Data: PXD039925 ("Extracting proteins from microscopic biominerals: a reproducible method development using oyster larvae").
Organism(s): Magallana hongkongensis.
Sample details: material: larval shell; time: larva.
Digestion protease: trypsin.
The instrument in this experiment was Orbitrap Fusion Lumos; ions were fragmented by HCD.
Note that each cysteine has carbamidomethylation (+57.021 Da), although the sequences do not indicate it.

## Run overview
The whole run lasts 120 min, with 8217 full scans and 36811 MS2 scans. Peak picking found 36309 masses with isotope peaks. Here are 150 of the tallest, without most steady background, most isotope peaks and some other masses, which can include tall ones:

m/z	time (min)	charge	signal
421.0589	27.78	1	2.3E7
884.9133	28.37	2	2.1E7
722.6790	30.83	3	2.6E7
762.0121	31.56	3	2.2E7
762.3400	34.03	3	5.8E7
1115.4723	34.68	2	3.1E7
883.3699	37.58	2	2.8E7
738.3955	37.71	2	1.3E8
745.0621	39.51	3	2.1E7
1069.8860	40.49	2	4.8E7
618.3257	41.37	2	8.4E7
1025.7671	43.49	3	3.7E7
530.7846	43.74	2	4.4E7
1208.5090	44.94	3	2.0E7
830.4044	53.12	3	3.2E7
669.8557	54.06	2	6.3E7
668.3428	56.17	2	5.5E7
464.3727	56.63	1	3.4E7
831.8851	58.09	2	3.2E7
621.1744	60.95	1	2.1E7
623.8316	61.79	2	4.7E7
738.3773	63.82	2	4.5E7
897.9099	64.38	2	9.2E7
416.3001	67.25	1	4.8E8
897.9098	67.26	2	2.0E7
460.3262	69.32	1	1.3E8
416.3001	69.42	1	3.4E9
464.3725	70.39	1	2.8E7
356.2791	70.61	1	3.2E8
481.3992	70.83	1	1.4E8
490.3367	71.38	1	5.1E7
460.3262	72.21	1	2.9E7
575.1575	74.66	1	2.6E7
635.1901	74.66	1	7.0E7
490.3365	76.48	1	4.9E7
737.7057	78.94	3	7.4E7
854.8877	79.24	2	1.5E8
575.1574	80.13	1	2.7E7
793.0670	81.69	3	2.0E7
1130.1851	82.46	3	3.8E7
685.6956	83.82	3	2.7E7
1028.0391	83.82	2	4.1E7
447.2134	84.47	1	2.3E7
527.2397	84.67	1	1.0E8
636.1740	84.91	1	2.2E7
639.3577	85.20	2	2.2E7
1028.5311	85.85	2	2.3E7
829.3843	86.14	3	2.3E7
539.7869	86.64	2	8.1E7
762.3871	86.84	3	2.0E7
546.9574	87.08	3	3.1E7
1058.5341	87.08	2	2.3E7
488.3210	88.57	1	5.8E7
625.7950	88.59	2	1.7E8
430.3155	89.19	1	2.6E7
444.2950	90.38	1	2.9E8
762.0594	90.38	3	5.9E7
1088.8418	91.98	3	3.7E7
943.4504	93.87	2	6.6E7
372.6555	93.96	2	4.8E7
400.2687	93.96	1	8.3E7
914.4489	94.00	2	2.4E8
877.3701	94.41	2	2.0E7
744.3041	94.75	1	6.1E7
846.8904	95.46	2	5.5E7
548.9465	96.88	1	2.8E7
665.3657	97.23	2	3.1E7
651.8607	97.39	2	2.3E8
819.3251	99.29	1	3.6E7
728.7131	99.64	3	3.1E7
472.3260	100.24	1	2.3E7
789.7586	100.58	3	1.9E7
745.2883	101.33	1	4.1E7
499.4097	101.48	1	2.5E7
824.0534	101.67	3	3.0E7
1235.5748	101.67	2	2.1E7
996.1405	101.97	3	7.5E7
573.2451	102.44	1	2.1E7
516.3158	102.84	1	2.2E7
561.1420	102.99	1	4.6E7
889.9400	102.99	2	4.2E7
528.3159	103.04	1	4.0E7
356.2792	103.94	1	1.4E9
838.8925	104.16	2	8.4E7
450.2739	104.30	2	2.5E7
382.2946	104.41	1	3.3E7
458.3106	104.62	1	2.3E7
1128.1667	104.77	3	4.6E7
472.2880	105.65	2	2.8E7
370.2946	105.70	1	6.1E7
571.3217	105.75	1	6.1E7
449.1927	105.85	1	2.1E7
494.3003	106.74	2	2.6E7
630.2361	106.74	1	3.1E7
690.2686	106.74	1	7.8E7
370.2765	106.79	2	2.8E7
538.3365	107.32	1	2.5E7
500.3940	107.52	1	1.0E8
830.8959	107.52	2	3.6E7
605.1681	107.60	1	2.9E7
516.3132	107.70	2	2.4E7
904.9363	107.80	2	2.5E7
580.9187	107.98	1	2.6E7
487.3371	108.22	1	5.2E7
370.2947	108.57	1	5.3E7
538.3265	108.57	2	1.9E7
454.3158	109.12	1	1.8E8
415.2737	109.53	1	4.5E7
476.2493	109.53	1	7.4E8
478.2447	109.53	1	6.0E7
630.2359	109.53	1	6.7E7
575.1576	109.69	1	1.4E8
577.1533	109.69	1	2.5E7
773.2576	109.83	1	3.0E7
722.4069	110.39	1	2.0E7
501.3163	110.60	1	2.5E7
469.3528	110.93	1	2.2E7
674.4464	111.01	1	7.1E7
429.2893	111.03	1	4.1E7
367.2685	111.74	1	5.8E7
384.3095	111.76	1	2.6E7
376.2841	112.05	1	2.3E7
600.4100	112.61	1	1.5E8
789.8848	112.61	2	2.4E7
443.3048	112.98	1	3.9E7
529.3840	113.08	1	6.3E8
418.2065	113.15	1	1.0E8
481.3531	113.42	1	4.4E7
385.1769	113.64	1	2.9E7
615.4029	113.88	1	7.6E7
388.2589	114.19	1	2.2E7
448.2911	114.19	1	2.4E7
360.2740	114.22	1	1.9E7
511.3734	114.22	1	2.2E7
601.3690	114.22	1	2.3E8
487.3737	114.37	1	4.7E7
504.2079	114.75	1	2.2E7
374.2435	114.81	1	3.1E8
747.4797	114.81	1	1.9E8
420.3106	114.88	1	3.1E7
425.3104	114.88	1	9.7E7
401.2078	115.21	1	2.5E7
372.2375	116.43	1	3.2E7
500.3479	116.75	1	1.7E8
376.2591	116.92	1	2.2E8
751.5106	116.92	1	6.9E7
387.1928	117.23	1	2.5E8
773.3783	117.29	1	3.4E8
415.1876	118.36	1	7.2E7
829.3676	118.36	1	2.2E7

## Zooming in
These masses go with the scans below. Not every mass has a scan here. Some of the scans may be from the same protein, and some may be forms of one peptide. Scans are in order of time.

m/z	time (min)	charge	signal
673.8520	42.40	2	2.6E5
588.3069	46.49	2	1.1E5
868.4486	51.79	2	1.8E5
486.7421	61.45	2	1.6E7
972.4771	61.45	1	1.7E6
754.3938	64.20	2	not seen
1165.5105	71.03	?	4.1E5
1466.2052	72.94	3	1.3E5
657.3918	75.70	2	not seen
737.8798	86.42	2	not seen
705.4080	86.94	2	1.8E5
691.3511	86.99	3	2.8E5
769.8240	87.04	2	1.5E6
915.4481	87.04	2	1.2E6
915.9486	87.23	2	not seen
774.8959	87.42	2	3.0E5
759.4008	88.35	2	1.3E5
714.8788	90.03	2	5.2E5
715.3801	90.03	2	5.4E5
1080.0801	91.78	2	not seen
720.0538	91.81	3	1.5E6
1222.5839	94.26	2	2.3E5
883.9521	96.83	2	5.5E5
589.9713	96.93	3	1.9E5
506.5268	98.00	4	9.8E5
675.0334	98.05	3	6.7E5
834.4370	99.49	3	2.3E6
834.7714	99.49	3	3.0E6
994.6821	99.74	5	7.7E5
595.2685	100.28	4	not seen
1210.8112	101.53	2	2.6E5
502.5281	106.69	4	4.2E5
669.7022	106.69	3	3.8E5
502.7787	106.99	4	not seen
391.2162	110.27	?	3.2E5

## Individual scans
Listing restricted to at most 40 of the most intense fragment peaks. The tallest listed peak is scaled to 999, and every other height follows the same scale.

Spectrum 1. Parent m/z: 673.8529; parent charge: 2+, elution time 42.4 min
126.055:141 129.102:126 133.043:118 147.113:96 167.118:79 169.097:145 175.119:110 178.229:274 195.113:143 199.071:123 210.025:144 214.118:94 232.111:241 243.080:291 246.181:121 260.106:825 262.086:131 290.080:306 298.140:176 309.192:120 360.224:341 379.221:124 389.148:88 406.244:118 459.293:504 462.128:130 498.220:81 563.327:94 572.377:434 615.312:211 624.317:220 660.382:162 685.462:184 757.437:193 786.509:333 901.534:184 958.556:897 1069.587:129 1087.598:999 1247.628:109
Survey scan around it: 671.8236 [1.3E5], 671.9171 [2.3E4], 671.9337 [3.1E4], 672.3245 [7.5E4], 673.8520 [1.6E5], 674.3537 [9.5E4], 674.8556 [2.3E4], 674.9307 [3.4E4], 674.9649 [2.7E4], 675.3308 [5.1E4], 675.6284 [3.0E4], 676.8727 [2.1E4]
Fragment ions: {"147.113": "y(1)", "246.181": "y(2)", "360.224": "y(3)", "459.293": "y(4)", "572.377": "y(5)", "685.462": "y(6)", "786.509": "y(7)", "901.534": "y(8)", "958.556": "y(9)", "1087.598": "y(10)", "1247.628": "y(11)", "624.317": "y(11)^2+", "260.106": "b(2)", "389.148": "b(3)", "129.102": "y(1)-H2O", "1069.587": "y(10)-H2O", "615.312": "y(11)-H2O^2+", "232.111": "a(2)", "214.118": "internal-VN", "262.086": "internal-CE-CO", "290.080": "internal-CE", "462.128": "internal-CEGD", "133.043": "C(cam) immonium"}
Suggested sequence: VCEGDTIIVNVK [confident]
From: L-ascorbate oxidase (A0A8W8MY21, Magallana gigas)

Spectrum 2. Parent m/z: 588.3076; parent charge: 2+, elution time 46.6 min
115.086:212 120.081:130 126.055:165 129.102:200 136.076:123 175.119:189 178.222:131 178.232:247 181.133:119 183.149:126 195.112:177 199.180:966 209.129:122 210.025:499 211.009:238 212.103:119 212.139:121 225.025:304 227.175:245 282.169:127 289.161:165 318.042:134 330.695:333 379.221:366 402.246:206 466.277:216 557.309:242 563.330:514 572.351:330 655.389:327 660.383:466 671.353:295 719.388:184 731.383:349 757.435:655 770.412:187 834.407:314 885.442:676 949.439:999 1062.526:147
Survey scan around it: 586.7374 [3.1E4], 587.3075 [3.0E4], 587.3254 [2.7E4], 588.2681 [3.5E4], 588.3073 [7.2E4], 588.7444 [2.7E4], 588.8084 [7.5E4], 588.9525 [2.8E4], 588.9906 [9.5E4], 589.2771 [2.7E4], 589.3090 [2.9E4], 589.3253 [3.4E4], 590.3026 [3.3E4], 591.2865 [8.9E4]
Fragment ions: {"175.119": "y(1)", "289.161": "y(2)", "402.246": "y(3)", "572.351": "y(5)", "719.388": "y(6)", "834.407": "y(7)", "949.439": "y(8)", "1062.526": "y(9)", "227.175": "b(2)", "655.389": "y(6)-CH4SO", "770.412": "y(7)-CH4SO", "885.442": "y(8)-CH4SO", "199.180": "a(2)"}
Suggested sequence: LLDDM(ox)GLINR [confident]
From: L-ascorbate oxidase (A0A8W8MY21, Magallana gigas)

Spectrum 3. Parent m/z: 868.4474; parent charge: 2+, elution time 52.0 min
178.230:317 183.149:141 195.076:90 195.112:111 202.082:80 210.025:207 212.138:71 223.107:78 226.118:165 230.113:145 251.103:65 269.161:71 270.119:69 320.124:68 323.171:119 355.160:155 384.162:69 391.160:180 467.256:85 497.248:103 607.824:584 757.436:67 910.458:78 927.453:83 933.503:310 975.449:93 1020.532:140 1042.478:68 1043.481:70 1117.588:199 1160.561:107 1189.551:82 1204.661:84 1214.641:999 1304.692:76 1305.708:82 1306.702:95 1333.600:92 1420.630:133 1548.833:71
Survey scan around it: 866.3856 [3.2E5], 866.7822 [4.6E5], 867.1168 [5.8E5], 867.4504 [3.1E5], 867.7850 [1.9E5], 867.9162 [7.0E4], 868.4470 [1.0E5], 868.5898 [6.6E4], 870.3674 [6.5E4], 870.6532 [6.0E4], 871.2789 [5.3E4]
Fragment ions: {"933.503": "y(8)", "467.256": "y(8)^2+", "1020.532": "y(9)", "1117.588": "y(10)", "1214.641": "y(11)", "607.824": "y(11)^2+"}
Suggested sequence: ISYSAPPSPPLSQYTK [probable]
From: L-ascorbate oxidase (A0A8W8MY21, Magallana gigas)

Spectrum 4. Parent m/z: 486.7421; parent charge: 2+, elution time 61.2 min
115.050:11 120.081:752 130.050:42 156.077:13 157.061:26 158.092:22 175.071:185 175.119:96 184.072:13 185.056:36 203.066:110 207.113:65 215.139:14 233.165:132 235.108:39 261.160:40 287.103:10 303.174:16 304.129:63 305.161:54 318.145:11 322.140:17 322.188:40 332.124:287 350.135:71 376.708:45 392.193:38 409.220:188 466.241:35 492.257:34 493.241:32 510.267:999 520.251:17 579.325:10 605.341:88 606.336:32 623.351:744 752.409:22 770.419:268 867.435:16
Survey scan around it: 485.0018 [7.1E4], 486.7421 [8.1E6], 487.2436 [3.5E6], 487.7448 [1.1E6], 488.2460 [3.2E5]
Fragment ions: {"175.119": "y(1)", "322.188": "y(2)", "409.220": "y(3)", "510.267": "y(4)", "623.351": "y(5)", "770.419": "y(6)", "203.066": "b(2)", "350.135": "b(3)", "158.092": "y(1)-NH3", "305.161": "y(2)-NH3", "392.193": "y(3)-NH3", "492.257": "y(4)-H2O", "493.241": "y(4)-NH3", "605.341": "y(5)-H2O", "303.174": "y(5)-H2O^2+", "752.409": "y(6)-H2O", "376.708": "y(6)-H2O^2+", "185.056": "b(2)-H2O", "332.124": "b(3)-H2O", "175.071": "a(2)", "322.140": "a(3)", "207.113": "internal-SF-CO", "215.139": "internal-LT", "233.165": "internal-FL-CO", "235.108": "internal-SF", "261.160": "internal-FL", "120.081": "F immonium"}
Suggested sequence: DSFLTSFR [confident]
From: Uncharacterized protein (CGI_10001095, K1P6Y1, Magallana gigas)

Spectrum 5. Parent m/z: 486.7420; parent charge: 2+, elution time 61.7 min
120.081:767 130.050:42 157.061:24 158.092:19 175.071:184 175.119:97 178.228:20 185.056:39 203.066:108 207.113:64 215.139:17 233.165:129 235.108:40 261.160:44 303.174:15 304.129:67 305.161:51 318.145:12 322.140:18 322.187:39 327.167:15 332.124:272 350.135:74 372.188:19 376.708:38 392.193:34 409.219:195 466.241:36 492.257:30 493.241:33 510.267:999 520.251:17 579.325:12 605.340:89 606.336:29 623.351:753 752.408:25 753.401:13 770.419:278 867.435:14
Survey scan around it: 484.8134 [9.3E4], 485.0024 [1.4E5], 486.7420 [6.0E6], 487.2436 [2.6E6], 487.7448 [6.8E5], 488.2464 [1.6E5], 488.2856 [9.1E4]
Same precursor as scan 4 and at about the same time. The peaks in common include scan 4's b(2), b(3), y(1), y(2), y(3), y(4), y(5) and y(6).
Fragment ions: {"175.119": "y(1)", "322.187": "y(2)", "409.219": "y(3)", "510.267": "y(4)", "623.351": "y(5)", "770.419": "y(6)", "203.066": "b(2)", "350.135": "b(3)", "158.092": "y(1)-NH3", "305.161": "y(2)-NH3", "392.193": "y(3)-NH3", "492.257": "y(4)-H2O", "493.241": "y(4)-NH3", "605.340": "y(5)-H2O", "303.174": "y(5)-H2O^2+", "752.408": "y(6)-H2O", "376.708": "y(6)-H2O^2+", "185.056": "b(2)-H2O", "332.124": "b(3)-H2O", "175.071": "a(2)", "322.140": "a(3)", "207.113": "internal-SF-CO", "215.139": "internal-LT", "233.165": "internal-FL-CO", "235.108": "internal-SF", "261.160": "internal-FL", "120.081": "F immonium"}
Suggested sequence: DSFLTSFR [confident]
From: Uncharacterized protein (CGI_10001095, K1P6Y1, Magallana gigas)

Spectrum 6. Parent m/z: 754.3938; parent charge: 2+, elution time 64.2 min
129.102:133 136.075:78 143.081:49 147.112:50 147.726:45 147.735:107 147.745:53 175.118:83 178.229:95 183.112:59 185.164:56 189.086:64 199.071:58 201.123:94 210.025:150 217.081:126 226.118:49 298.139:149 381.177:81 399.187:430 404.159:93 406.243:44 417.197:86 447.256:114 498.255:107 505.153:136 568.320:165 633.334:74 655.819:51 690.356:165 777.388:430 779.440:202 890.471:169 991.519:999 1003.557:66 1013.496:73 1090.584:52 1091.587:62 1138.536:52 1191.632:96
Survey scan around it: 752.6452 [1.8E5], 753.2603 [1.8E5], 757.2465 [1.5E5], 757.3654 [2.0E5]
Fragment ions: {"175.118": "y(1)", "779.440": "y(7)", "991.519": "y(9)", "1090.584": "y(10)", "1191.632": "y(11)", "217.081": "b(2)", "417.197": "b(4)", "199.071": "b(2)-H2O", "298.139": "b(3)-H2O", "399.187": "b(4)-H2O", "498.255": "b(5)-H2O", "189.086": "a(2)", "183.112": "internal-TV-H2O", "201.123": "internal-TV", "136.075": "Y immonium", "1091.587": "y(10) isotope"}
Suggested sequence: DTVTVPDGGYTIIR with an M+1 precursor [probable]
From: L-ascorbate oxidase (A0A8W8MY21, Magallana gigas)

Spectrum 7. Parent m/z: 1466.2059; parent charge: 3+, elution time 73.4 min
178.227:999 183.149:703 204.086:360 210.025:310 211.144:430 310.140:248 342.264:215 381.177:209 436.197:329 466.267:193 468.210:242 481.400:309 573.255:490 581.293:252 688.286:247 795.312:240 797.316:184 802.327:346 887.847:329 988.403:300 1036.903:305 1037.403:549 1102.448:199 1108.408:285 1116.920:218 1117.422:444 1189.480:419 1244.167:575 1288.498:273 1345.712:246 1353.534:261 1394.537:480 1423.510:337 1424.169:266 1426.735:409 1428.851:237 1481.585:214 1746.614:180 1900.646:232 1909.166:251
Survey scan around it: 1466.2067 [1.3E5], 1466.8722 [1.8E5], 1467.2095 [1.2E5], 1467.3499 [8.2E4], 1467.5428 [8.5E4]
Fragment ions: no assignments
Suggested sequence: no peptide assigned

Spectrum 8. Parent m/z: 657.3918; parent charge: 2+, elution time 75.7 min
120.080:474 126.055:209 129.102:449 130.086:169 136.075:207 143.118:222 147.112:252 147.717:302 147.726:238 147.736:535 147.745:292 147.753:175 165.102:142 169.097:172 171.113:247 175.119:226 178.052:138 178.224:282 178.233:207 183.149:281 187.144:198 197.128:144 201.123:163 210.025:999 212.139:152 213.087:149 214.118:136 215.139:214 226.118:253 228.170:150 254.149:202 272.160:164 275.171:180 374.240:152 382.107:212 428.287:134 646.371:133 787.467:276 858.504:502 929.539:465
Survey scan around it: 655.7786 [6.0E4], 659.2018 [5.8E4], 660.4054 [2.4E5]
Fragment ions: {"147.112": "y(1)", "275.171": "y(2)", "374.240": "y(3)", "787.467": "y(7)", "858.504": "y(8)", "929.539": "y(9)", "171.113": "b(2)", "272.160": "b(3)", "129.102": "y(1)-H2O", "130.086": "y(1)-NH3", "254.149": "b(3)-H2O", "143.118": "a(2)"}
Suggested sequence: GLTLAAVNSLVQK [confident]
From: Zinc transporter ZIP4/12 EF-hand domain-containing protein (A0A8W8NAW8, Magallana gigas)

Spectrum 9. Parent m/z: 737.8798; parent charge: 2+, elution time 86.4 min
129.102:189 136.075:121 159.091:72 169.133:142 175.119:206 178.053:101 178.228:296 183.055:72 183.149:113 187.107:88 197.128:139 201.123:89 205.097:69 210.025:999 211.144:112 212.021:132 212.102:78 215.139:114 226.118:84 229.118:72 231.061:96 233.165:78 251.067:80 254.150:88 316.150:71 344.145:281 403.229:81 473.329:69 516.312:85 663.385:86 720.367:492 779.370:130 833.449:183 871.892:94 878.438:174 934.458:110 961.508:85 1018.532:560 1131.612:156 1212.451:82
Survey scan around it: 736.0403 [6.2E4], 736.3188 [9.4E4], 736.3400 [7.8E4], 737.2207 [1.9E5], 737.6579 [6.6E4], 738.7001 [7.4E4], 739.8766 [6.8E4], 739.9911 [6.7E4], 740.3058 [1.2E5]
Fragment ions: {"175.119": "y(1)", "720.367": "y(6)", "833.449": "y(7)", "961.508": "y(8)", "1018.532": "y(9)", "1131.612": "y(10)", "231.061": "b(2)", "344.145": "b(3)", "316.150": "a(3)", "136.075": "Y immonium"}
Suggested sequence: DDIIGQLPLGYDR [confident]
From: Cystatin-A (CGI_10013917, K1R803, Magallana gigas)

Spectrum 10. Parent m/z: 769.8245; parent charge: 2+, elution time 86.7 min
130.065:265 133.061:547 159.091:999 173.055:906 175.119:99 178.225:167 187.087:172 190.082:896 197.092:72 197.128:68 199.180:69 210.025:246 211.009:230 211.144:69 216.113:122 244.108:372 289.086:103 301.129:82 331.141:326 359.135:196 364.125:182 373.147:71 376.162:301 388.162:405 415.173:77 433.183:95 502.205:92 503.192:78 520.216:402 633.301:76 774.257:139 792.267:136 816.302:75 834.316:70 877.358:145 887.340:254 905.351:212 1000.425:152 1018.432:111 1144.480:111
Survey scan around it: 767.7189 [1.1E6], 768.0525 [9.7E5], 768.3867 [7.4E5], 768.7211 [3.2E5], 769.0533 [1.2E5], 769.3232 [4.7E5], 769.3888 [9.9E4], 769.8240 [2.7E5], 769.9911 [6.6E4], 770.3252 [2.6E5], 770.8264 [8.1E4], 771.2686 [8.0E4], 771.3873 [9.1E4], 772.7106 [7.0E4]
Fragment ions: no assignments
Suggested sequence: unidentified

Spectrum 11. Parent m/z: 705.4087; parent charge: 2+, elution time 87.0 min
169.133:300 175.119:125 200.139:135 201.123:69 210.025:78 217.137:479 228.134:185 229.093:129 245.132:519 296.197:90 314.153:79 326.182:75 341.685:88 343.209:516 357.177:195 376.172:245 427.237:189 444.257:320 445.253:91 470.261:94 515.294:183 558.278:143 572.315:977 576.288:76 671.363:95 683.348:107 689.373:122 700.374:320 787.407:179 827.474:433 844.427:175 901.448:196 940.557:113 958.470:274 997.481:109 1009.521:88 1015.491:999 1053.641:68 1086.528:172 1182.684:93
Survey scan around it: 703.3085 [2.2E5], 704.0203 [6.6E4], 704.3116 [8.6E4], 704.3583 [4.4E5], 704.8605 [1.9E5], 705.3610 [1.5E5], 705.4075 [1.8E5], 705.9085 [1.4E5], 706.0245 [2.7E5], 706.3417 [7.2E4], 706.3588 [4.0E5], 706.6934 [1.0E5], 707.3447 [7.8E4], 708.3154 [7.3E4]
Fragment ions: {"175.119": "y(1)", "827.474": "y(8)", "940.557": "y(9)", "1053.641": "y(10)", "1182.684": "y(11)", "228.134": "b(2)", "357.177": "b(3)", "470.261": "b(4)", "200.139": "a(2)"}
Suggested sequence: NIEIIPSINIAGR [probable]
From: beta-N-acetylhexosaminidase (A0A8W8NGY3, Magallana gigas)

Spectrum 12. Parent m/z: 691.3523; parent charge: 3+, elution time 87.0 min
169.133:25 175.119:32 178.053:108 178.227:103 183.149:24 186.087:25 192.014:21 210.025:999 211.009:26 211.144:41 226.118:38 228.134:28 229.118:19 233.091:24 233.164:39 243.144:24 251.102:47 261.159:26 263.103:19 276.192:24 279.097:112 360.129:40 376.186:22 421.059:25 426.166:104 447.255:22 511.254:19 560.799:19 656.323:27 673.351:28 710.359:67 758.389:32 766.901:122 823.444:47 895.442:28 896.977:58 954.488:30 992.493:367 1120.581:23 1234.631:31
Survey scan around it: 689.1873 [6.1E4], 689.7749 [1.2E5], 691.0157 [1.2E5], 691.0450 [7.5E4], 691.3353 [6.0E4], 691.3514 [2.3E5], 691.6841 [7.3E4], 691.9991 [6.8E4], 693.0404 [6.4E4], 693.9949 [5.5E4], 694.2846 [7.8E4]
Fragment ions: {"175.119": "y(1)", "895.442": "y(7)", "992.493": "y(8)", "1120.581": "y(9)", "560.799": "y(9)^2+", "1234.631": "y(10)", "710.359": "y(12)^2+", "766.901": "y(13)^2+", "823.444": "y(14)^2+", "896.977": "y(15)^2+", "954.488": "y(16)^2+", "279.097": "b(2)", "426.166": "b(3)", "758.389": "y(13)-NH3^2+", "251.102": "a(2)", "376.186": "internal-DFI"}
Suggested sequence: YDFILNANKPSGNYWIR with an M+1 precursor [confident]
From: L-ascorbate oxidase (A0A8W8MY21, Magallana gigas)

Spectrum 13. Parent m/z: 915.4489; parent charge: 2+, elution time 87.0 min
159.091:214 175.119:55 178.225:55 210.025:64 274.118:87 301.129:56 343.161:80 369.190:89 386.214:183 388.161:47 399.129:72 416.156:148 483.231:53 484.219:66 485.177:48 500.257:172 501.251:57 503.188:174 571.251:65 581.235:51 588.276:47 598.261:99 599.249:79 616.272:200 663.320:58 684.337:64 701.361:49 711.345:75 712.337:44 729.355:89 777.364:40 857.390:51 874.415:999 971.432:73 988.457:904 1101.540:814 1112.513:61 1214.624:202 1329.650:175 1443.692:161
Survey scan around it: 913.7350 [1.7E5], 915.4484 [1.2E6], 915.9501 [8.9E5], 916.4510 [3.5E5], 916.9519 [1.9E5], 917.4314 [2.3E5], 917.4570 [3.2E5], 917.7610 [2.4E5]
Fragment ions: {"175.119": "y(1)", "386.214": "y(3)", "500.257": "y(4)", "663.320": "y(5)", "777.364": "y(6)", "874.415": "y(7)", "988.457": "y(8)", "1101.540": "y(9)", "1214.624": "y(10)", "1329.650": "y(11)", "1443.692": "y(12)", "616.272": "b(5)", "729.355": "b(6)", "857.390": "y(7)-NH3", "971.432": "y(8)-NH3", "369.190": "b(3)-H2O", "483.231": "b(4)-H2O", "484.219": "b(4)-NH3", "598.261": "b(5)-H2O", "599.249": "b(5)-NH3", "711.345": "b(6)-H2O", "588.276": "a(5)", "701.361": "a(6)", "274.118": "internal-SW", "301.129": "internal-WN", "343.161": "internal-NDI", "388.161": "internal-SWN", "416.156": "internal-WND", "503.188": "internal-SWND", "159.091": "W immonium"}
Suggested sequence: ISWNDIINPNYNPNR [confident]
From: Uncharacterized protein (CGI_10011074, K1S207, Magallana gigas)

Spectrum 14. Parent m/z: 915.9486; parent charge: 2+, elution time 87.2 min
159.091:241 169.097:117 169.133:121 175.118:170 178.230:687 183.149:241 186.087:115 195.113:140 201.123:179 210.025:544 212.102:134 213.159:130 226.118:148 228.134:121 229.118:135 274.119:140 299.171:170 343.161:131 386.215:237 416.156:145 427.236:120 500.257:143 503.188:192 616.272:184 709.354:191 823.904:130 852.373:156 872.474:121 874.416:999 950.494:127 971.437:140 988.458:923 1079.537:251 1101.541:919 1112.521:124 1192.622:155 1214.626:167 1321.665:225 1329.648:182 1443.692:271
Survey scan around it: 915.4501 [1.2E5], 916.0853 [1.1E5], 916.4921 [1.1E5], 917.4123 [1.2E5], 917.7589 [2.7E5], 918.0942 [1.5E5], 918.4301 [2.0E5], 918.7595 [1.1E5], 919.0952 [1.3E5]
Fragment ions: {"175.118": "y(1)", "386.215": "y(3)", "500.257": "y(4)", "874.416": "y(7)", "988.458": "y(8)", "1101.541": "y(9)", "1214.626": "y(10)", "1329.648": "y(11)", "1443.692": "y(12)", "201.123": "b(2)", "616.272": "b(5)", "971.437": "y(8)-NH3", "212.102": "internal-NP", "228.134": "internal-IN", "229.118": "internal-DI", "274.119": "internal-SW", "343.161": "internal-NDI", "416.156": "internal-WND", "503.188": "internal-SWND", "159.091": "W immonium"}
Suggested sequence: ISWNDIINPNYNPNR with an M+1 precursor [confident]
From: Uncharacterized protein (CGI_10011074, K1S207, Magallana gigas)

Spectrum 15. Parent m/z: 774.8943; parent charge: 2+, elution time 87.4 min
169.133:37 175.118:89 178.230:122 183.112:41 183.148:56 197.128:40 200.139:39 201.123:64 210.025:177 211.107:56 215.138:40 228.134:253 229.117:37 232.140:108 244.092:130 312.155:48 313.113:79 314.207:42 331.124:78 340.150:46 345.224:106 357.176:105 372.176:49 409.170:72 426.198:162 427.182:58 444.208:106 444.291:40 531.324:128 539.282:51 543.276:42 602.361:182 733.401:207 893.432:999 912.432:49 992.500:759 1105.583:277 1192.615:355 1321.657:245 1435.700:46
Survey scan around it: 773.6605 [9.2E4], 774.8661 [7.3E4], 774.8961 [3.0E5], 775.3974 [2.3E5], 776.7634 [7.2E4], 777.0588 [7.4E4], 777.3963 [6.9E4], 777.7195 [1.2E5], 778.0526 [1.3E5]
Fragment ions: {"175.118": "y(1)", "232.140": "y(2)", "345.224": "y(3)", "444.291": "y(4)", "531.324": "y(5)", "602.361": "y(6)", "733.401": "y(7)", "893.432": "y(8)", "992.500": "y(9)", "1105.583": "y(10)", "1192.615": "y(11)", "1321.657": "y(12)", "1435.700": "y(13)", "228.134": "b(2)", "357.176": "b(3)", "444.208": "b(4)", "211.107": "b(2)-NH3", "340.150": "b(3)-NH3", "426.198": "b(4)-H2O", "427.182": "b(4)-NH3", "539.282": "b(5)-H2O", "200.139": "a(2)", "183.112": "internal-SL-H2O", "201.123": "internal-SL", "244.092": "internal-NE", "313.113": "internal-NES-H2O", "331.124": "internal-NES"}
Suggested sequence: INESLVCMASVLGR [confident]
From: Uncharacterized protein (A0A8W8LNH6, Magallana gigas)

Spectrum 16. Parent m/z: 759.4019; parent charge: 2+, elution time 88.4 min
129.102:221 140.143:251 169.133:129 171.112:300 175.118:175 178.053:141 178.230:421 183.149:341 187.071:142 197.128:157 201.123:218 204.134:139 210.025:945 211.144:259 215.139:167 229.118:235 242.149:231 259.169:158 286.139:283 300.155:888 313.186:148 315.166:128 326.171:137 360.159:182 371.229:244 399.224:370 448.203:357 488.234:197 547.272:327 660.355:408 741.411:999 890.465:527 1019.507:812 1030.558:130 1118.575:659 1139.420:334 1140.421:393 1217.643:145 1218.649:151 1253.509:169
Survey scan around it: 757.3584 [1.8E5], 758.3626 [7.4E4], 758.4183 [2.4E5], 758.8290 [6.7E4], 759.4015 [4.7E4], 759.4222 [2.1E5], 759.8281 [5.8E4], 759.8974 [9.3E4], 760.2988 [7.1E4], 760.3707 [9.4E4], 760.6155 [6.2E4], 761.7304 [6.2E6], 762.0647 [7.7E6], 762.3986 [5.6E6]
Fragment ions: {"204.134": "y(2)", "448.203": "y(4)", "547.272": "y(5)", "660.355": "y(6)", "890.465": "y(8)", "1019.507": "y(9)", "1118.575": "y(10)", "1217.643": "y(11)", "171.112": "b(2)", "300.155": "b(3)", "399.224": "b(4)", "129.102": "y(1)-H2O", "315.166": "y(3)-H2O", "741.411": "y(7)-H2O", "371.229": "a(4)", "187.071": "internal-GE", "201.123": "internal-EV-CO", "229.118": "internal-EV", "286.139": "internal-GEV", "360.159": "internal-VEM", "1218.649": "y(11) isotope"}
Suggested sequence: LGEVVEMVLVDEGK with an M+1 precursor [confident]
From: L-ascorbate oxidase (A0A8W8MY21, Magallana gigas)

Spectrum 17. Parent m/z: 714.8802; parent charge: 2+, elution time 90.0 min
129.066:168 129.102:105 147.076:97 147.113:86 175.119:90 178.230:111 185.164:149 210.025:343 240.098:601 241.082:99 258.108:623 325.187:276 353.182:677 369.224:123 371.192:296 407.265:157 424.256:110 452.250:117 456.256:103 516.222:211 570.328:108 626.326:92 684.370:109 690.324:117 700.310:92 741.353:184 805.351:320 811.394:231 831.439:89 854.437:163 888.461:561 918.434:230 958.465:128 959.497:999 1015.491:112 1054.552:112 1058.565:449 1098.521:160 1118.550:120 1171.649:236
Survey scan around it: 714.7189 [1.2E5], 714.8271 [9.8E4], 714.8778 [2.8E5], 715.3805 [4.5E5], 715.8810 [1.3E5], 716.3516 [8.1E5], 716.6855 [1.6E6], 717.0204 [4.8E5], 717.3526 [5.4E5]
Fragment ions: {"147.113": "y(1)", "407.265": "y(3)", "570.328": "y(4)", "684.370": "y(5)", "831.439": "y(6)", "888.461": "y(7)", "959.497": "y(8)", "1058.565": "y(9)", "1171.649": "y(10)", "258.108": "b(2)", "371.192": "b(3)", "129.102": "y(1)-H2O", "240.098": "b(2)-H2O", "241.082": "b(2)-NH3", "353.182": "b(3)-H2O", "452.250": "b(4)-H2O", "129.066": "internal-AG"}
Suggested sequence: EQIVAGFNYFIK [confident]
From: Cystatin-A (CGI_10013917, K1R803, Magallana gigas)

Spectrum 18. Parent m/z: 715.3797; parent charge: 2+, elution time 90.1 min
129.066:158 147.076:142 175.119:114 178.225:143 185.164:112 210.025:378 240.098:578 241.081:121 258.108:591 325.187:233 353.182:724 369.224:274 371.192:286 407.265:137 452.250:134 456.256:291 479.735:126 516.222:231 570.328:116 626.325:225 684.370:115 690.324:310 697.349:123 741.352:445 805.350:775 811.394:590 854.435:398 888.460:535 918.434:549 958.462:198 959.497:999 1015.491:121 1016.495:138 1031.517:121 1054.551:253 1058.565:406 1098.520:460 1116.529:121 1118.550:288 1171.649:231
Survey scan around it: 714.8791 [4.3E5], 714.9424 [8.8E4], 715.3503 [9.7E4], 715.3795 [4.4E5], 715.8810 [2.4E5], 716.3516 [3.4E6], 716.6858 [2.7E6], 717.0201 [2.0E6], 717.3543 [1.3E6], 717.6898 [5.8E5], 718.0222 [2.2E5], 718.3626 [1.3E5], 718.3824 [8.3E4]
Fragment ions: {"407.265": "y(3)", "570.328": "y(4)", "684.370": "y(5)", "888.460": "y(7)", "959.497": "y(8)", "1058.565": "y(9)", "1171.649": "y(10)", "258.108": "b(2)", "371.192": "b(3)", "240.098": "b(2)-H2O", "241.081": "b(2)-NH3", "353.182": "b(3)-H2O", "452.250": "b(4)-H2O", "129.066": "internal-AG"}
Suggested sequence: EQIVAGFNYFIK with an M+1 precursor [confident]
From: Cystatin-A (CGI_10013917, K1R803, Magallana gigas)

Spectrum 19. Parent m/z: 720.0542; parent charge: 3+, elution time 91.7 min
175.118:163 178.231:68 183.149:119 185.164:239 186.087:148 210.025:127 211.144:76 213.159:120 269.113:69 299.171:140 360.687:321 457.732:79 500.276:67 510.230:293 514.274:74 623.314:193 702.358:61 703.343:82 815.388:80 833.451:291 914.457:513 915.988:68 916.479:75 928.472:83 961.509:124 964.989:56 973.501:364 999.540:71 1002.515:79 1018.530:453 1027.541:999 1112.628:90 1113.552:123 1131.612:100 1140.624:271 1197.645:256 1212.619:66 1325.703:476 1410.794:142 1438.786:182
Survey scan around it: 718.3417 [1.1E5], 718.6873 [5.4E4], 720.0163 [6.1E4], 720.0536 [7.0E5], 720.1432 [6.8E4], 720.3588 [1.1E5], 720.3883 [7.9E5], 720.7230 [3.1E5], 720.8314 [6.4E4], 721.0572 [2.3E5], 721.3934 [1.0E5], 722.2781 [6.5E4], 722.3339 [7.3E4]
Fragment ions: {"175.118": "y(1)", "510.230": "y(4)", "623.314": "y(5)", "360.687": "y(6)^2+", "833.451": "y(7)", "961.509": "y(8)", "1018.530": "y(9)", "1131.612": "y(10)", "915.988": "y(16)^2+", "973.501": "y(17)^2+", "213.159": "b(2)", "914.457": "b(8)", "457.732": "b(8)^2+", "1027.541": "b(9)", "514.274": "b(9)^2+", "1140.624": "b(10)", "1197.645": "b(11)", "1325.703": "b(12)", "1438.786": "b(13)", "702.358": "y(6)-H2O", "703.343": "y(6)-NH3", "964.989": "y(17)-NH3^2+", "185.164": "a(2)", "999.540": "a(9)", "1112.628": "a(10)", "1410.794": "a(13)", "183.149": "internal-LP-CO", "186.087": "internal-GQ", "211.144": "internal-LP", "299.171": "internal-IGQ"}
Suggested sequence: LVDSVRDEIIGQLPLGYDR [confident]
From: a variant or close relative of Cystatin-A (CGI_10013917, K1R803, Magallana gigas)

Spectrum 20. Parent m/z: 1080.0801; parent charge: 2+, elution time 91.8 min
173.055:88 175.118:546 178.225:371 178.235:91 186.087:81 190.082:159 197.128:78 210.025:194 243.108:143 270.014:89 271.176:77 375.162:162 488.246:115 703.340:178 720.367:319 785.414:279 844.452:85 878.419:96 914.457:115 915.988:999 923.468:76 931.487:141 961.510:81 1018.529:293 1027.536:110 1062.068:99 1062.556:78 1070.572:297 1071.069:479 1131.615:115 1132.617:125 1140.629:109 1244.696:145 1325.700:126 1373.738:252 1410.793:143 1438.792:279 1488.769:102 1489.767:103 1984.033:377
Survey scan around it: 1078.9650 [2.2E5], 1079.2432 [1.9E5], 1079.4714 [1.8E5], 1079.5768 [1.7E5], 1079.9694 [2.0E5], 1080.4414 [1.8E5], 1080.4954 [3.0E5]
Fragment ions: {"175.118": "y(1)", "720.367": "y(6)", "961.510": "y(8)", "1018.529": "y(9)", "1131.615": "y(10)", "1244.696": "y(11)", "1373.738": "y(12)", "1488.769": "y(13)", "915.988": "y(16)^2+", "785.414": "b(7)", "914.457": "b(8)", "1027.536": "b(9)", "1140.629": "b(10)", "1325.700": "b(12)", "1438.792": "b(13)", "1984.033": "b(18)", "703.340": "y(6)-NH3", "1410.793": "a(13)", "1070.572": "prec-H2O^2+", "1071.069": "prec-NH3^2+", "186.087": "internal-GQ", "1132.617": "y(10) isotope", "1489.767": "y(13) isotope"}
Suggested sequence: LVDSVRDEIIGQLPLGYDR with an M+1 precursor [confident]
From: a variant or close relative of Cystatin-A (CGI_10013917, K1R803, Magallana gigas)

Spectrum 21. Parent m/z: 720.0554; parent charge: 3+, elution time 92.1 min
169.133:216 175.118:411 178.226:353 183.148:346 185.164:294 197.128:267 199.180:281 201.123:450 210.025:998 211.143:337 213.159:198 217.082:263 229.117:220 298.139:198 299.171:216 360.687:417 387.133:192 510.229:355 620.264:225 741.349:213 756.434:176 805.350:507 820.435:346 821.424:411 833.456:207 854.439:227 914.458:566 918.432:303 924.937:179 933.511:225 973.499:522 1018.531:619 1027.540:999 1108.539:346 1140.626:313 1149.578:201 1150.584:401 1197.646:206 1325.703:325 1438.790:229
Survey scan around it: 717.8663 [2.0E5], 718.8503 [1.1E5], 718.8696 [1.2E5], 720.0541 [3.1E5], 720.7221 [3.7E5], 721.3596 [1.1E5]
The same precursor as scan 19 and at about the same time. Shared peaks include that scan's b(12), b(13), y(1), y(4), y(6)^2+, y(7), y(9) and y(17)^2+.
Fragment ions: {"175.118": "y(1)", "510.229": "y(4)", "360.687": "y(6)^2+", "833.456": "y(7)", "1018.531": "y(9)", "973.499": "y(17)^2+", "213.159": "b(2)", "914.458": "b(8)", "1027.540": "b(9)", "1140.626": "b(10)", "1197.646": "b(11)", "1325.703": "b(12)", "1438.790": "b(13)", "185.164": "a(2)", "183.148": "internal-LP-CO", "211.143": "internal-LP", "299.171": "internal-IGQ"}
Suggested sequence: LVDSVRDEIIGQLPLGYDR [confident]
From: a variant or close relative of Cystatin-A (CGI_10013917, K1R803, Magallana gigas)

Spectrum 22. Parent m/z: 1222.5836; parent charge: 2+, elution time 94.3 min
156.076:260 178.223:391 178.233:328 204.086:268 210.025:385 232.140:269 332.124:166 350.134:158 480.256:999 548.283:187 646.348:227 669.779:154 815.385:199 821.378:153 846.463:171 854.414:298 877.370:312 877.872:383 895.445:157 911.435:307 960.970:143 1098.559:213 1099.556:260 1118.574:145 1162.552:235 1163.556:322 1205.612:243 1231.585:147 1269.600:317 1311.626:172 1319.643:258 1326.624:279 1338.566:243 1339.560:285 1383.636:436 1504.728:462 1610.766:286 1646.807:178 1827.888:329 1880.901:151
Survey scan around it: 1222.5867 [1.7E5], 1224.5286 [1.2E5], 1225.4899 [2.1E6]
Fragment ions: {"232.140": "y(2)", "646.348": "y(6)", "1646.807": "y(16)", "1880.901": "y(18)", "350.134": "b(3)", "332.124": "b(3)-H2O"}
Suggested sequence: DSFLTSFRGQ(deam)NSGSQ(deam)ALSDIVGR [unlikely]; DSFLTSFRGQ(deam)N(deam)SGSQALSDIVGR [unlikely]; DSFLTSFRGQN(deam)SGSQ(deam)ALSDIVGR [unlikely]
From: Uncharacterized protein (CGI_10001095, K1P6Y1, Magallana gigas), if the peptide is right

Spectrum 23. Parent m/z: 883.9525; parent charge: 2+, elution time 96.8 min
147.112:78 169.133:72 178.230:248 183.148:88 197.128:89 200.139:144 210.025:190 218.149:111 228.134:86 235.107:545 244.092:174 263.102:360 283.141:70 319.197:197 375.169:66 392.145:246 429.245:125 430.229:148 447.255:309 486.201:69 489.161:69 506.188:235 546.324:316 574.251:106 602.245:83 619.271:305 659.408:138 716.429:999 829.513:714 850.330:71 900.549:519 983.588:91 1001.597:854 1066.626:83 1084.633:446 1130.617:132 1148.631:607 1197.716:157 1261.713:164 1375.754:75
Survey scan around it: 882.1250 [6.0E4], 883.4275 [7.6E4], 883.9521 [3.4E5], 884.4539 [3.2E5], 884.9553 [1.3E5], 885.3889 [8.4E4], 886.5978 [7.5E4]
Fragment ions: {"147.112": "y(1)", "218.149": "y(2)", "319.197": "y(3)", "447.255": "y(4)", "546.324": "y(5)", "659.408": "y(6)", "716.429": "y(7)", "829.513": "y(8)", "900.549": "y(9)", "1001.597": "y(10)", "1148.631": "y(11)", "1261.713": "y(12)", "1375.754": "y(13)", "263.102": "b(2)", "392.145": "b(3)", "506.188": "b(4)", "619.271": "b(5)", "200.139": "y(2)-H2O", "429.245": "y(4)-H2O", "430.229": "y(4)-NH3", "983.588": "y(10)-H2O", "1084.633": "y(11)-CH4SO", "1130.617": "y(11)-H2O", "1197.716": "y(12)-CH4SO", "489.161": "b(4)-NH3", "602.245": "b(5)-NH3", "850.330": "b(7)-NH3", "235.107": "a(2)", "228.134": "internal-NL", "244.092": "internal-EN", "375.169": "internal-NLM(ox)"}
Suggested sequence: DFENLM(ox)TALGLVQTAK [confident]
From: Zinc transporter ZIP4/12 EF-hand domain-containing protein (A0A8W8NAW8, Magallana gigas)

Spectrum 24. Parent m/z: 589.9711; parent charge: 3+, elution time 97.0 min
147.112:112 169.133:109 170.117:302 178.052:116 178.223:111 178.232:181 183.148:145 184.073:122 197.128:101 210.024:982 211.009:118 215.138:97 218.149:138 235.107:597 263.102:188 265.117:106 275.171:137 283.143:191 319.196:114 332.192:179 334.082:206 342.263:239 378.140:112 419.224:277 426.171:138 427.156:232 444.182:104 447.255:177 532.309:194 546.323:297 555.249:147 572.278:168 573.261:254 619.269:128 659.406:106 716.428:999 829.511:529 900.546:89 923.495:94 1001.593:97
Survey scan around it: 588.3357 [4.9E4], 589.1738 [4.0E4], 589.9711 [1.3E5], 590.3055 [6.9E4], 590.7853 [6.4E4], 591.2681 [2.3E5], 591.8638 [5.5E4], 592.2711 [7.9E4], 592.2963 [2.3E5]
Fragment ions: {"147.112": "y(1)", "218.149": "y(2)", "319.196": "y(3)", "447.255": "y(4)", "546.323": "y(5)", "659.406": "y(6)", "716.428": "y(7)", "829.511": "y(8)", "900.546": "y(9)", "1001.593": "y(10)", "263.102": "b(2)", "619.269": "b(5)", "235.107": "a(2)"}
Suggested sequence: DFENLM(ox)TALGLVQTAK with an M+1 precursor [confident]
From: Zinc transporter ZIP4/12 EF-hand domain-containing protein (A0A8W8NAW8, Magallana gigas)

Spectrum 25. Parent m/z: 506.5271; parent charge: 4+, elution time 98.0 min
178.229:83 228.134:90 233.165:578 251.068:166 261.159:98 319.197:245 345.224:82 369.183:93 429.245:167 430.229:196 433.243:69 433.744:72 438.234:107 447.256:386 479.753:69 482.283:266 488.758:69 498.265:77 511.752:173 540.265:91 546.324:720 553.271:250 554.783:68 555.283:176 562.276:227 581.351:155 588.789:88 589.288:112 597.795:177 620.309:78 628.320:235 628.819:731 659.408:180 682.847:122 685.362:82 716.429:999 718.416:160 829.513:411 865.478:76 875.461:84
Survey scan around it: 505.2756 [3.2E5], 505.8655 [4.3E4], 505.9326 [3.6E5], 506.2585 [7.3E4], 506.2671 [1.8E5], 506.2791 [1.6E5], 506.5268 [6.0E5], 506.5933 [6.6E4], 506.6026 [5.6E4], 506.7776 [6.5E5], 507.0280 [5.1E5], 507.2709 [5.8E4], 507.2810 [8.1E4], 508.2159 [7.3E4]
Relative to scan 23, the neutral mass is about 256.19 Da heavier. The peaks in common include scan 23's y(3), y(4), y(5), y(6), y(7) and y(8). Shifted by that mass: scan 23's b(5) to 875.461 (b(7) here).
Fragment ions: {"319.197": "y(3)", "447.256": "y(4)", "546.324": "y(5)", "659.408": "y(6)", "716.429": "y(7)", "829.513": "y(8)", "875.461": "b(7)", "438.234": "b(7)^2+", "511.752": "b(8)^2+", "562.276": "b(9)^2+", "597.795": "b(10)^2+", "682.847": "b(12)^2+", "429.245": "y(4)-H2O", "430.229": "y(4)-NH3", "553.271": "b(9)-H2O^2+", "588.789": "b(10)-H2O^2+", "228.134": "internal-NL", "589.288": "b(10)-H2O^2+ isotope"}
Suggested sequence: KKDFENLM(ox)TALGLVQTAK [confident]
From: Zinc transporter ZIP4/12 EF-hand domain-containing protein (A0A8W8NAW8, Magallana gigas)

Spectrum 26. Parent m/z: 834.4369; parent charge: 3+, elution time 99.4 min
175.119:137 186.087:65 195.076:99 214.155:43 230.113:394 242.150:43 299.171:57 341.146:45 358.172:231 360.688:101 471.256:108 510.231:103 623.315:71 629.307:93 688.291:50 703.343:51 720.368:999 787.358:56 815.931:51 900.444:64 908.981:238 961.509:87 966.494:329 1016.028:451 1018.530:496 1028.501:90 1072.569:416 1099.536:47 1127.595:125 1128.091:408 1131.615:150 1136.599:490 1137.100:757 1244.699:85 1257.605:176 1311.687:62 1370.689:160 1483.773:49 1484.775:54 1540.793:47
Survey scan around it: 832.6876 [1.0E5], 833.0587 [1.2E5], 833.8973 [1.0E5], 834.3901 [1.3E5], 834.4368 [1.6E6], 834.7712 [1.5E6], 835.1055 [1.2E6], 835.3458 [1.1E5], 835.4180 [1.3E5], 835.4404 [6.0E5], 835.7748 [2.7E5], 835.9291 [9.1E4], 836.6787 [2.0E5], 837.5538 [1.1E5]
Relative to scan 9, the neutral mass is about 1026.54 Da heavier. Recurring here: that scan's y(1), y(6), y(8), y(9) and y(10). Moved by the same mass: that scan's b(2) to 1257.605 (b(11) here), b(3) to 1370.689 (b(12) here).
Fragment ions: {"175.119": "y(1)", "510.231": "y(4)", "623.315": "y(5)", "720.368": "y(6)", "360.688": "y(6)^2+", "961.509": "y(8)", "1018.530": "y(9)", "1131.615": "y(10)", "1244.699": "y(11)", "815.931": "y(14)^2+", "908.981": "y(16)^2+", "966.494": "y(17)^2+", "1016.028": "y(18)^2+", "1072.569": "y(19)^2+", "1136.599": "y(20)^2+", "230.113": "b(2)", "358.172": "b(3)", "471.256": "b(4)", "1257.605": "b(11)", "629.307": "b(11)^2+", "1370.689": "b(12)", "1483.773": "b(13)", "1540.793": "b(14)", "703.343": "y(6)-NH3", "1127.595": "y(20)-H2O^2+", "1128.091": "y(20)-NH3^2+", "341.146": "b(3)-NH3", "186.087": "internal-GQ", "214.155": "internal-QL-CO", "242.150": "internal-QL", "299.171": "internal-IGQ", "1137.100": "y(20)^2+ isotope", "1484.775": "b(13) isotope"}
Suggested sequence: TQQLVDSVRDDIIGQLPLGYDR [confident]
From: Cystatin-A (CGI_10013917, K1R803, Magallana gigas)

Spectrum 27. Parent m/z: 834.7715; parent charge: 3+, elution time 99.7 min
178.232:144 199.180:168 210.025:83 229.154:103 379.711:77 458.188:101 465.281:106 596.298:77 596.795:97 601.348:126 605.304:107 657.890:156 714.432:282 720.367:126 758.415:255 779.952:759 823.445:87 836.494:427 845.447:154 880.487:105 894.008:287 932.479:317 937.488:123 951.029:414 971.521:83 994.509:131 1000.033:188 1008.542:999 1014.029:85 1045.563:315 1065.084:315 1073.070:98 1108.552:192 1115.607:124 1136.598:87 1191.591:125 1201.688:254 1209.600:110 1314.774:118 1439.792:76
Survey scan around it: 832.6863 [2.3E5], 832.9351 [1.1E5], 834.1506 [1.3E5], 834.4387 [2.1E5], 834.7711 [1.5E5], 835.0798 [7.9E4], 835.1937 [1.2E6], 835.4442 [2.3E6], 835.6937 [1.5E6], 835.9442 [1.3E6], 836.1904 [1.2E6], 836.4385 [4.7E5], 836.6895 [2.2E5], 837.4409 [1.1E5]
Fragment ions: {"720.367": "y(6)", "1136.598": "y(20)^2+", "605.304": "y(5)-H2O"}
Suggested sequence: TQQLVDSVRDDIIGQLPLGYDR with an M+1 precursor [possible]; SVEKANRFTGANHTVLQHVTHR [unlikely]
From: Cystatin-A (CGI_10013917, K1R803, Magallana gigas), if the peptide is right

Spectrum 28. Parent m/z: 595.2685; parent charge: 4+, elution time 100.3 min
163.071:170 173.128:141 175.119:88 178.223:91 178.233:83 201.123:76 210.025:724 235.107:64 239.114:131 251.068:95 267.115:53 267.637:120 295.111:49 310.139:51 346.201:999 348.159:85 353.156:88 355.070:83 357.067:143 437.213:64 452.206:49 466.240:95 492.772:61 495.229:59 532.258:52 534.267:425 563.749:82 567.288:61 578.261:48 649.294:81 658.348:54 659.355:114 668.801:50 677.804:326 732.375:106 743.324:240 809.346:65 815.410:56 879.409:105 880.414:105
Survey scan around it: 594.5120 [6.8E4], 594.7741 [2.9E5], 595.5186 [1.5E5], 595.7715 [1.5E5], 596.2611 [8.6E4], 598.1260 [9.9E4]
Fragment ions: {"175.119": "y(1)", "437.213": "y(3)", "534.267": "y(4)", "267.637": "y(4)^2+", "649.294": "y(5)", "563.749": "b(9)^2+", "677.804": "b(11)^2+", "452.206": "b(11)^3+", "743.324": "b(12)^2+", "668.801": "b(11)-H2O^2+"}
Suggested sequence: LELDHHEDHVEMMLDPFDR [probable]
From: Zinc transporter ZIP4/12 EF-hand domain-containing protein (A0A8W8NAW8, Magallana gigas)

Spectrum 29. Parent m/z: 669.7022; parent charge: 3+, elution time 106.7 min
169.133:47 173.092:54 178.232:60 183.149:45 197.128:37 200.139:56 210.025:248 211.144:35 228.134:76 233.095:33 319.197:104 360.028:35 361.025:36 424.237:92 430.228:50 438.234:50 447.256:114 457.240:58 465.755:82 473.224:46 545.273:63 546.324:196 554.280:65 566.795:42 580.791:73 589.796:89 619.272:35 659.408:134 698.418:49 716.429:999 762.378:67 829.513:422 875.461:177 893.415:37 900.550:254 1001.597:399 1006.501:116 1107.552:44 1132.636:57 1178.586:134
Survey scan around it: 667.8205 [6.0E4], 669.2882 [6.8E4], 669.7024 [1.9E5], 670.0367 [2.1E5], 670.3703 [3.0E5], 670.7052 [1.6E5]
Relative to scan 25, the neutral mass is about 15.99 Da lighter. Shared peaks include that scan's b(7), b(7)^2+, y(3), y(4), y(5), y(6), y(7) and y(8). Shifted by that mass, divided by the ion's charge: that scan's b(9)^2+ to 554.280, b(10)^2+ to 589.796.
Fragment ions: {"319.197": "y(3)", "447.256": "y(4)", "546.324": "y(5)", "659.408": "y(6)", "716.429": "y(7)", "829.513": "y(8)", "900.550": "y(9)", "1001.597": "y(10)", "1132.636": "y(11)", "762.378": "b(6)", "875.461": "b(7)", "438.234": "b(7)^2+", "1006.501": "b(8)", "1107.552": "b(9)", "554.280": "b(9)^2+", "1178.586": "b(10)", "589.796": "b(10)^2+", "200.139": "y(2)-H2O", "430.228": "y(4)-NH3", "698.418": "y(7)-H2O", "545.273": "b(9)-H2O^2+", "580.791": "b(10)-H2O^2+", "173.092": "internal-TA", "228.134": "internal-NL", "233.095": "internal-MT"}
Suggested sequence: KKDFENLMTALGLVQTAK [confident]
From: Zinc transporter ZIP4/12 EF-hand domain-containing protein (A0A8W8NAW8, Magallana gigas)

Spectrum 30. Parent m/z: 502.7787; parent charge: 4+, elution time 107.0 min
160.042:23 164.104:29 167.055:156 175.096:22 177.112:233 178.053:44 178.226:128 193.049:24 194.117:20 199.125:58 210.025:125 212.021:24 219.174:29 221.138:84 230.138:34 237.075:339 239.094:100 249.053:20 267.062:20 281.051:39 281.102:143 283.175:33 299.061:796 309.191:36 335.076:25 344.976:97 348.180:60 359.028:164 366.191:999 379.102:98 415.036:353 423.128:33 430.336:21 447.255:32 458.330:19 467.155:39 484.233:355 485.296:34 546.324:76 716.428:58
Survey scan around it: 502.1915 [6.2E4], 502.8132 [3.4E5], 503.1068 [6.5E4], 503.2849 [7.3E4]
Fragment ions: {"447.255": "y(4)", "546.324": "y(5)", "716.428": "y(7)"}
Suggested sequence: KKDFENLMTALGLVQTAK with an M+1 precursor [possible]
From: Zinc transporter ZIP4/12 EF-hand domain-containing protein (A0A8W8NAW8, Magallana gigas), if the peptide is right

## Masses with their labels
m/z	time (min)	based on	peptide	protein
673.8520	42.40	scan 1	VCEGDTIIVNVK	L-ascorbate oxidase (A0A8W8MY21)
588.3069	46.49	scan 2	LLDDM(ox)GLINR	L-ascorbate oxidase (A0A8W8MY21)
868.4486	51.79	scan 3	ISYSAPPSPPLSQYTK	L-ascorbate oxidase (A0A8W8MY21)
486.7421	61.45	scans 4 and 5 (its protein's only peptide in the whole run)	DSFLTSFR	Uncharacterized protein (K1P6Y1) (rests on one peptide)
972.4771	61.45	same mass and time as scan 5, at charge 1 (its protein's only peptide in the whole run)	DSFLTSFR	Uncharacterized protein (K1P6Y1) (rests on one peptide)
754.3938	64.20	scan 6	DTVTVPDGGYTIIR with an M+1 precursor	L-ascorbate oxidase (A0A8W8MY21)
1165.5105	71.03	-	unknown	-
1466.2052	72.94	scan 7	unknown	-
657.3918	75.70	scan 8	GLTLAAVNSLVQK	Zinc transporter ZIP4/12 EF-hand domain-containing protein (A0A8W8NAW8)
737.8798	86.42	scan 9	DDIIGQLPLGYDR	Cystatin-A (K1R803)
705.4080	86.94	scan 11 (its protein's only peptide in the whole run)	NIEIIPSINIAGR	beta-N-acetylhexosaminidase (A0A8W8NGY3) (rests on one peptide)
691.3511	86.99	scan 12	YDFILNANKPSGNYWIR with an M+1 precursor	L-ascorbate oxidase (A0A8W8MY21)
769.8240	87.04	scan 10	unknown	-
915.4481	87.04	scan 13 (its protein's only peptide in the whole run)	ISWNDIINPNYNPNR	Uncharacterized protein (K1S207) (rests on one peptide)
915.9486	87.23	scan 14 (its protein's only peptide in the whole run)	ISWNDIINPNYNPNR with an M+1 precursor	Uncharacterized protein (K1S207) (rests on one peptide)
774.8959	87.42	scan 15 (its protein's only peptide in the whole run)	INESLVCMASVLGR	Uncharacterized protein (A0A8W8LNH6) (rests on one peptide)
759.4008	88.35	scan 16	LGEVVEMVLVDEGK with an M+1 precursor	L-ascorbate oxidase (A0A8W8MY21)
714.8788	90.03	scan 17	EQIVAGFNYFIK	Cystatin-A (K1R803)
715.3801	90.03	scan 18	EQIVAGFNYFIK with an M+1 precursor	Cystatin-A (K1R803)
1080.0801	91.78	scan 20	LVDSVRDEIIGQLPLGYDR with an M+1 precursor	a variant or close relative of Cystatin-A (K1R803)
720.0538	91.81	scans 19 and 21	LVDSVRDEIIGQLPLGYDR	a variant or close relative of Cystatin-A (K1R803)
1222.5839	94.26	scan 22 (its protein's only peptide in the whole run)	DSFLTSFRGQ(deam)NSGSQ(deam)ALSDIVGR (only a guess)	Uncharacterized protein (K1P6Y1), if the peptide is right (rests on one peptide)
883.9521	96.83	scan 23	DFENLM(ox)TALGLVQTAK	Zinc transporter ZIP4/12 EF-hand domain-containing protein (A0A8W8NAW8)
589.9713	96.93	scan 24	DFENLM(ox)TALGLVQTAK with an M+1 precursor	Zinc transporter ZIP4/12 EF-hand domain-containing protein (A0A8W8NAW8)
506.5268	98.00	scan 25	KKDFENLM(ox)TALGLVQTAK	Zinc transporter ZIP4/12 EF-hand domain-containing protein (A0A8W8NAW8)
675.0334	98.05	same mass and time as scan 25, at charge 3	KKDFENLM(ox)TALGLVQTAK	Zinc transporter ZIP4/12 EF-hand domain-containing protein (A0A8W8NAW8)
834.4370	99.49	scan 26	TQQLVDSVRDDIIGQLPLGYDR	Cystatin-A (K1R803)
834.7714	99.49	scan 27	TQQLVDSVRDDIIGQLPLGYDR with an M+1 precursor (only a guess)	Cystatin-A (K1R803), if the peptide is right
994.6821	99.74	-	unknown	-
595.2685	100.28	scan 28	LELDHHEDHVEMMLDPFDR	Zinc transporter ZIP4/12 EF-hand domain-containing protein (A0A8W8NAW8)
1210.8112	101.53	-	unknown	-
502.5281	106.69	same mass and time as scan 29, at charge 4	KKDFENLMTALGLVQTAK	Zinc transporter ZIP4/12 EF-hand domain-containing protein (A0A8W8NAW8)
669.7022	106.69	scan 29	KKDFENLMTALGLVQTAK	Zinc transporter ZIP4/12 EF-hand domain-containing protein (A0A8W8NAW8)
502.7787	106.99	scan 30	KKDFENLMTALGLVQTAK with an M+1 precursor (uncertain)	Zinc transporter ZIP4/12 EF-hand domain-containing protein (A0A8W8NAW8), if the peptide is right
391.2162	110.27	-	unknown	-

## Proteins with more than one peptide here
- Scans 1, 2, 3, 6, 12 and 16: 6 peptides of L-ascorbate oxidase (A0A8W8MY21, Magallana gigas). These scans cover residues 214-225, 625-641, 768-783, 815-828, 862-871 and 880-893 of its 1309 residues.
- Scans 8, 23, 24, 25, 28 and 29: 4 peptides of Zinc transporter ZIP4/12 EF-hand domain-containing protein (A0A8W8NAW8, Magallana gigas). These scans cover residues 24-42, 53-65 and 362-379 of its 789 residues. Scan 30 may belong here too.
- Scans 9, 17, 18, 19, 20, 21 and 26: 4 peptides of Cystatin-A (CGI_10013917, K1R803, Magallana gigas) or of its close relatives. Scan 27 may belong here too.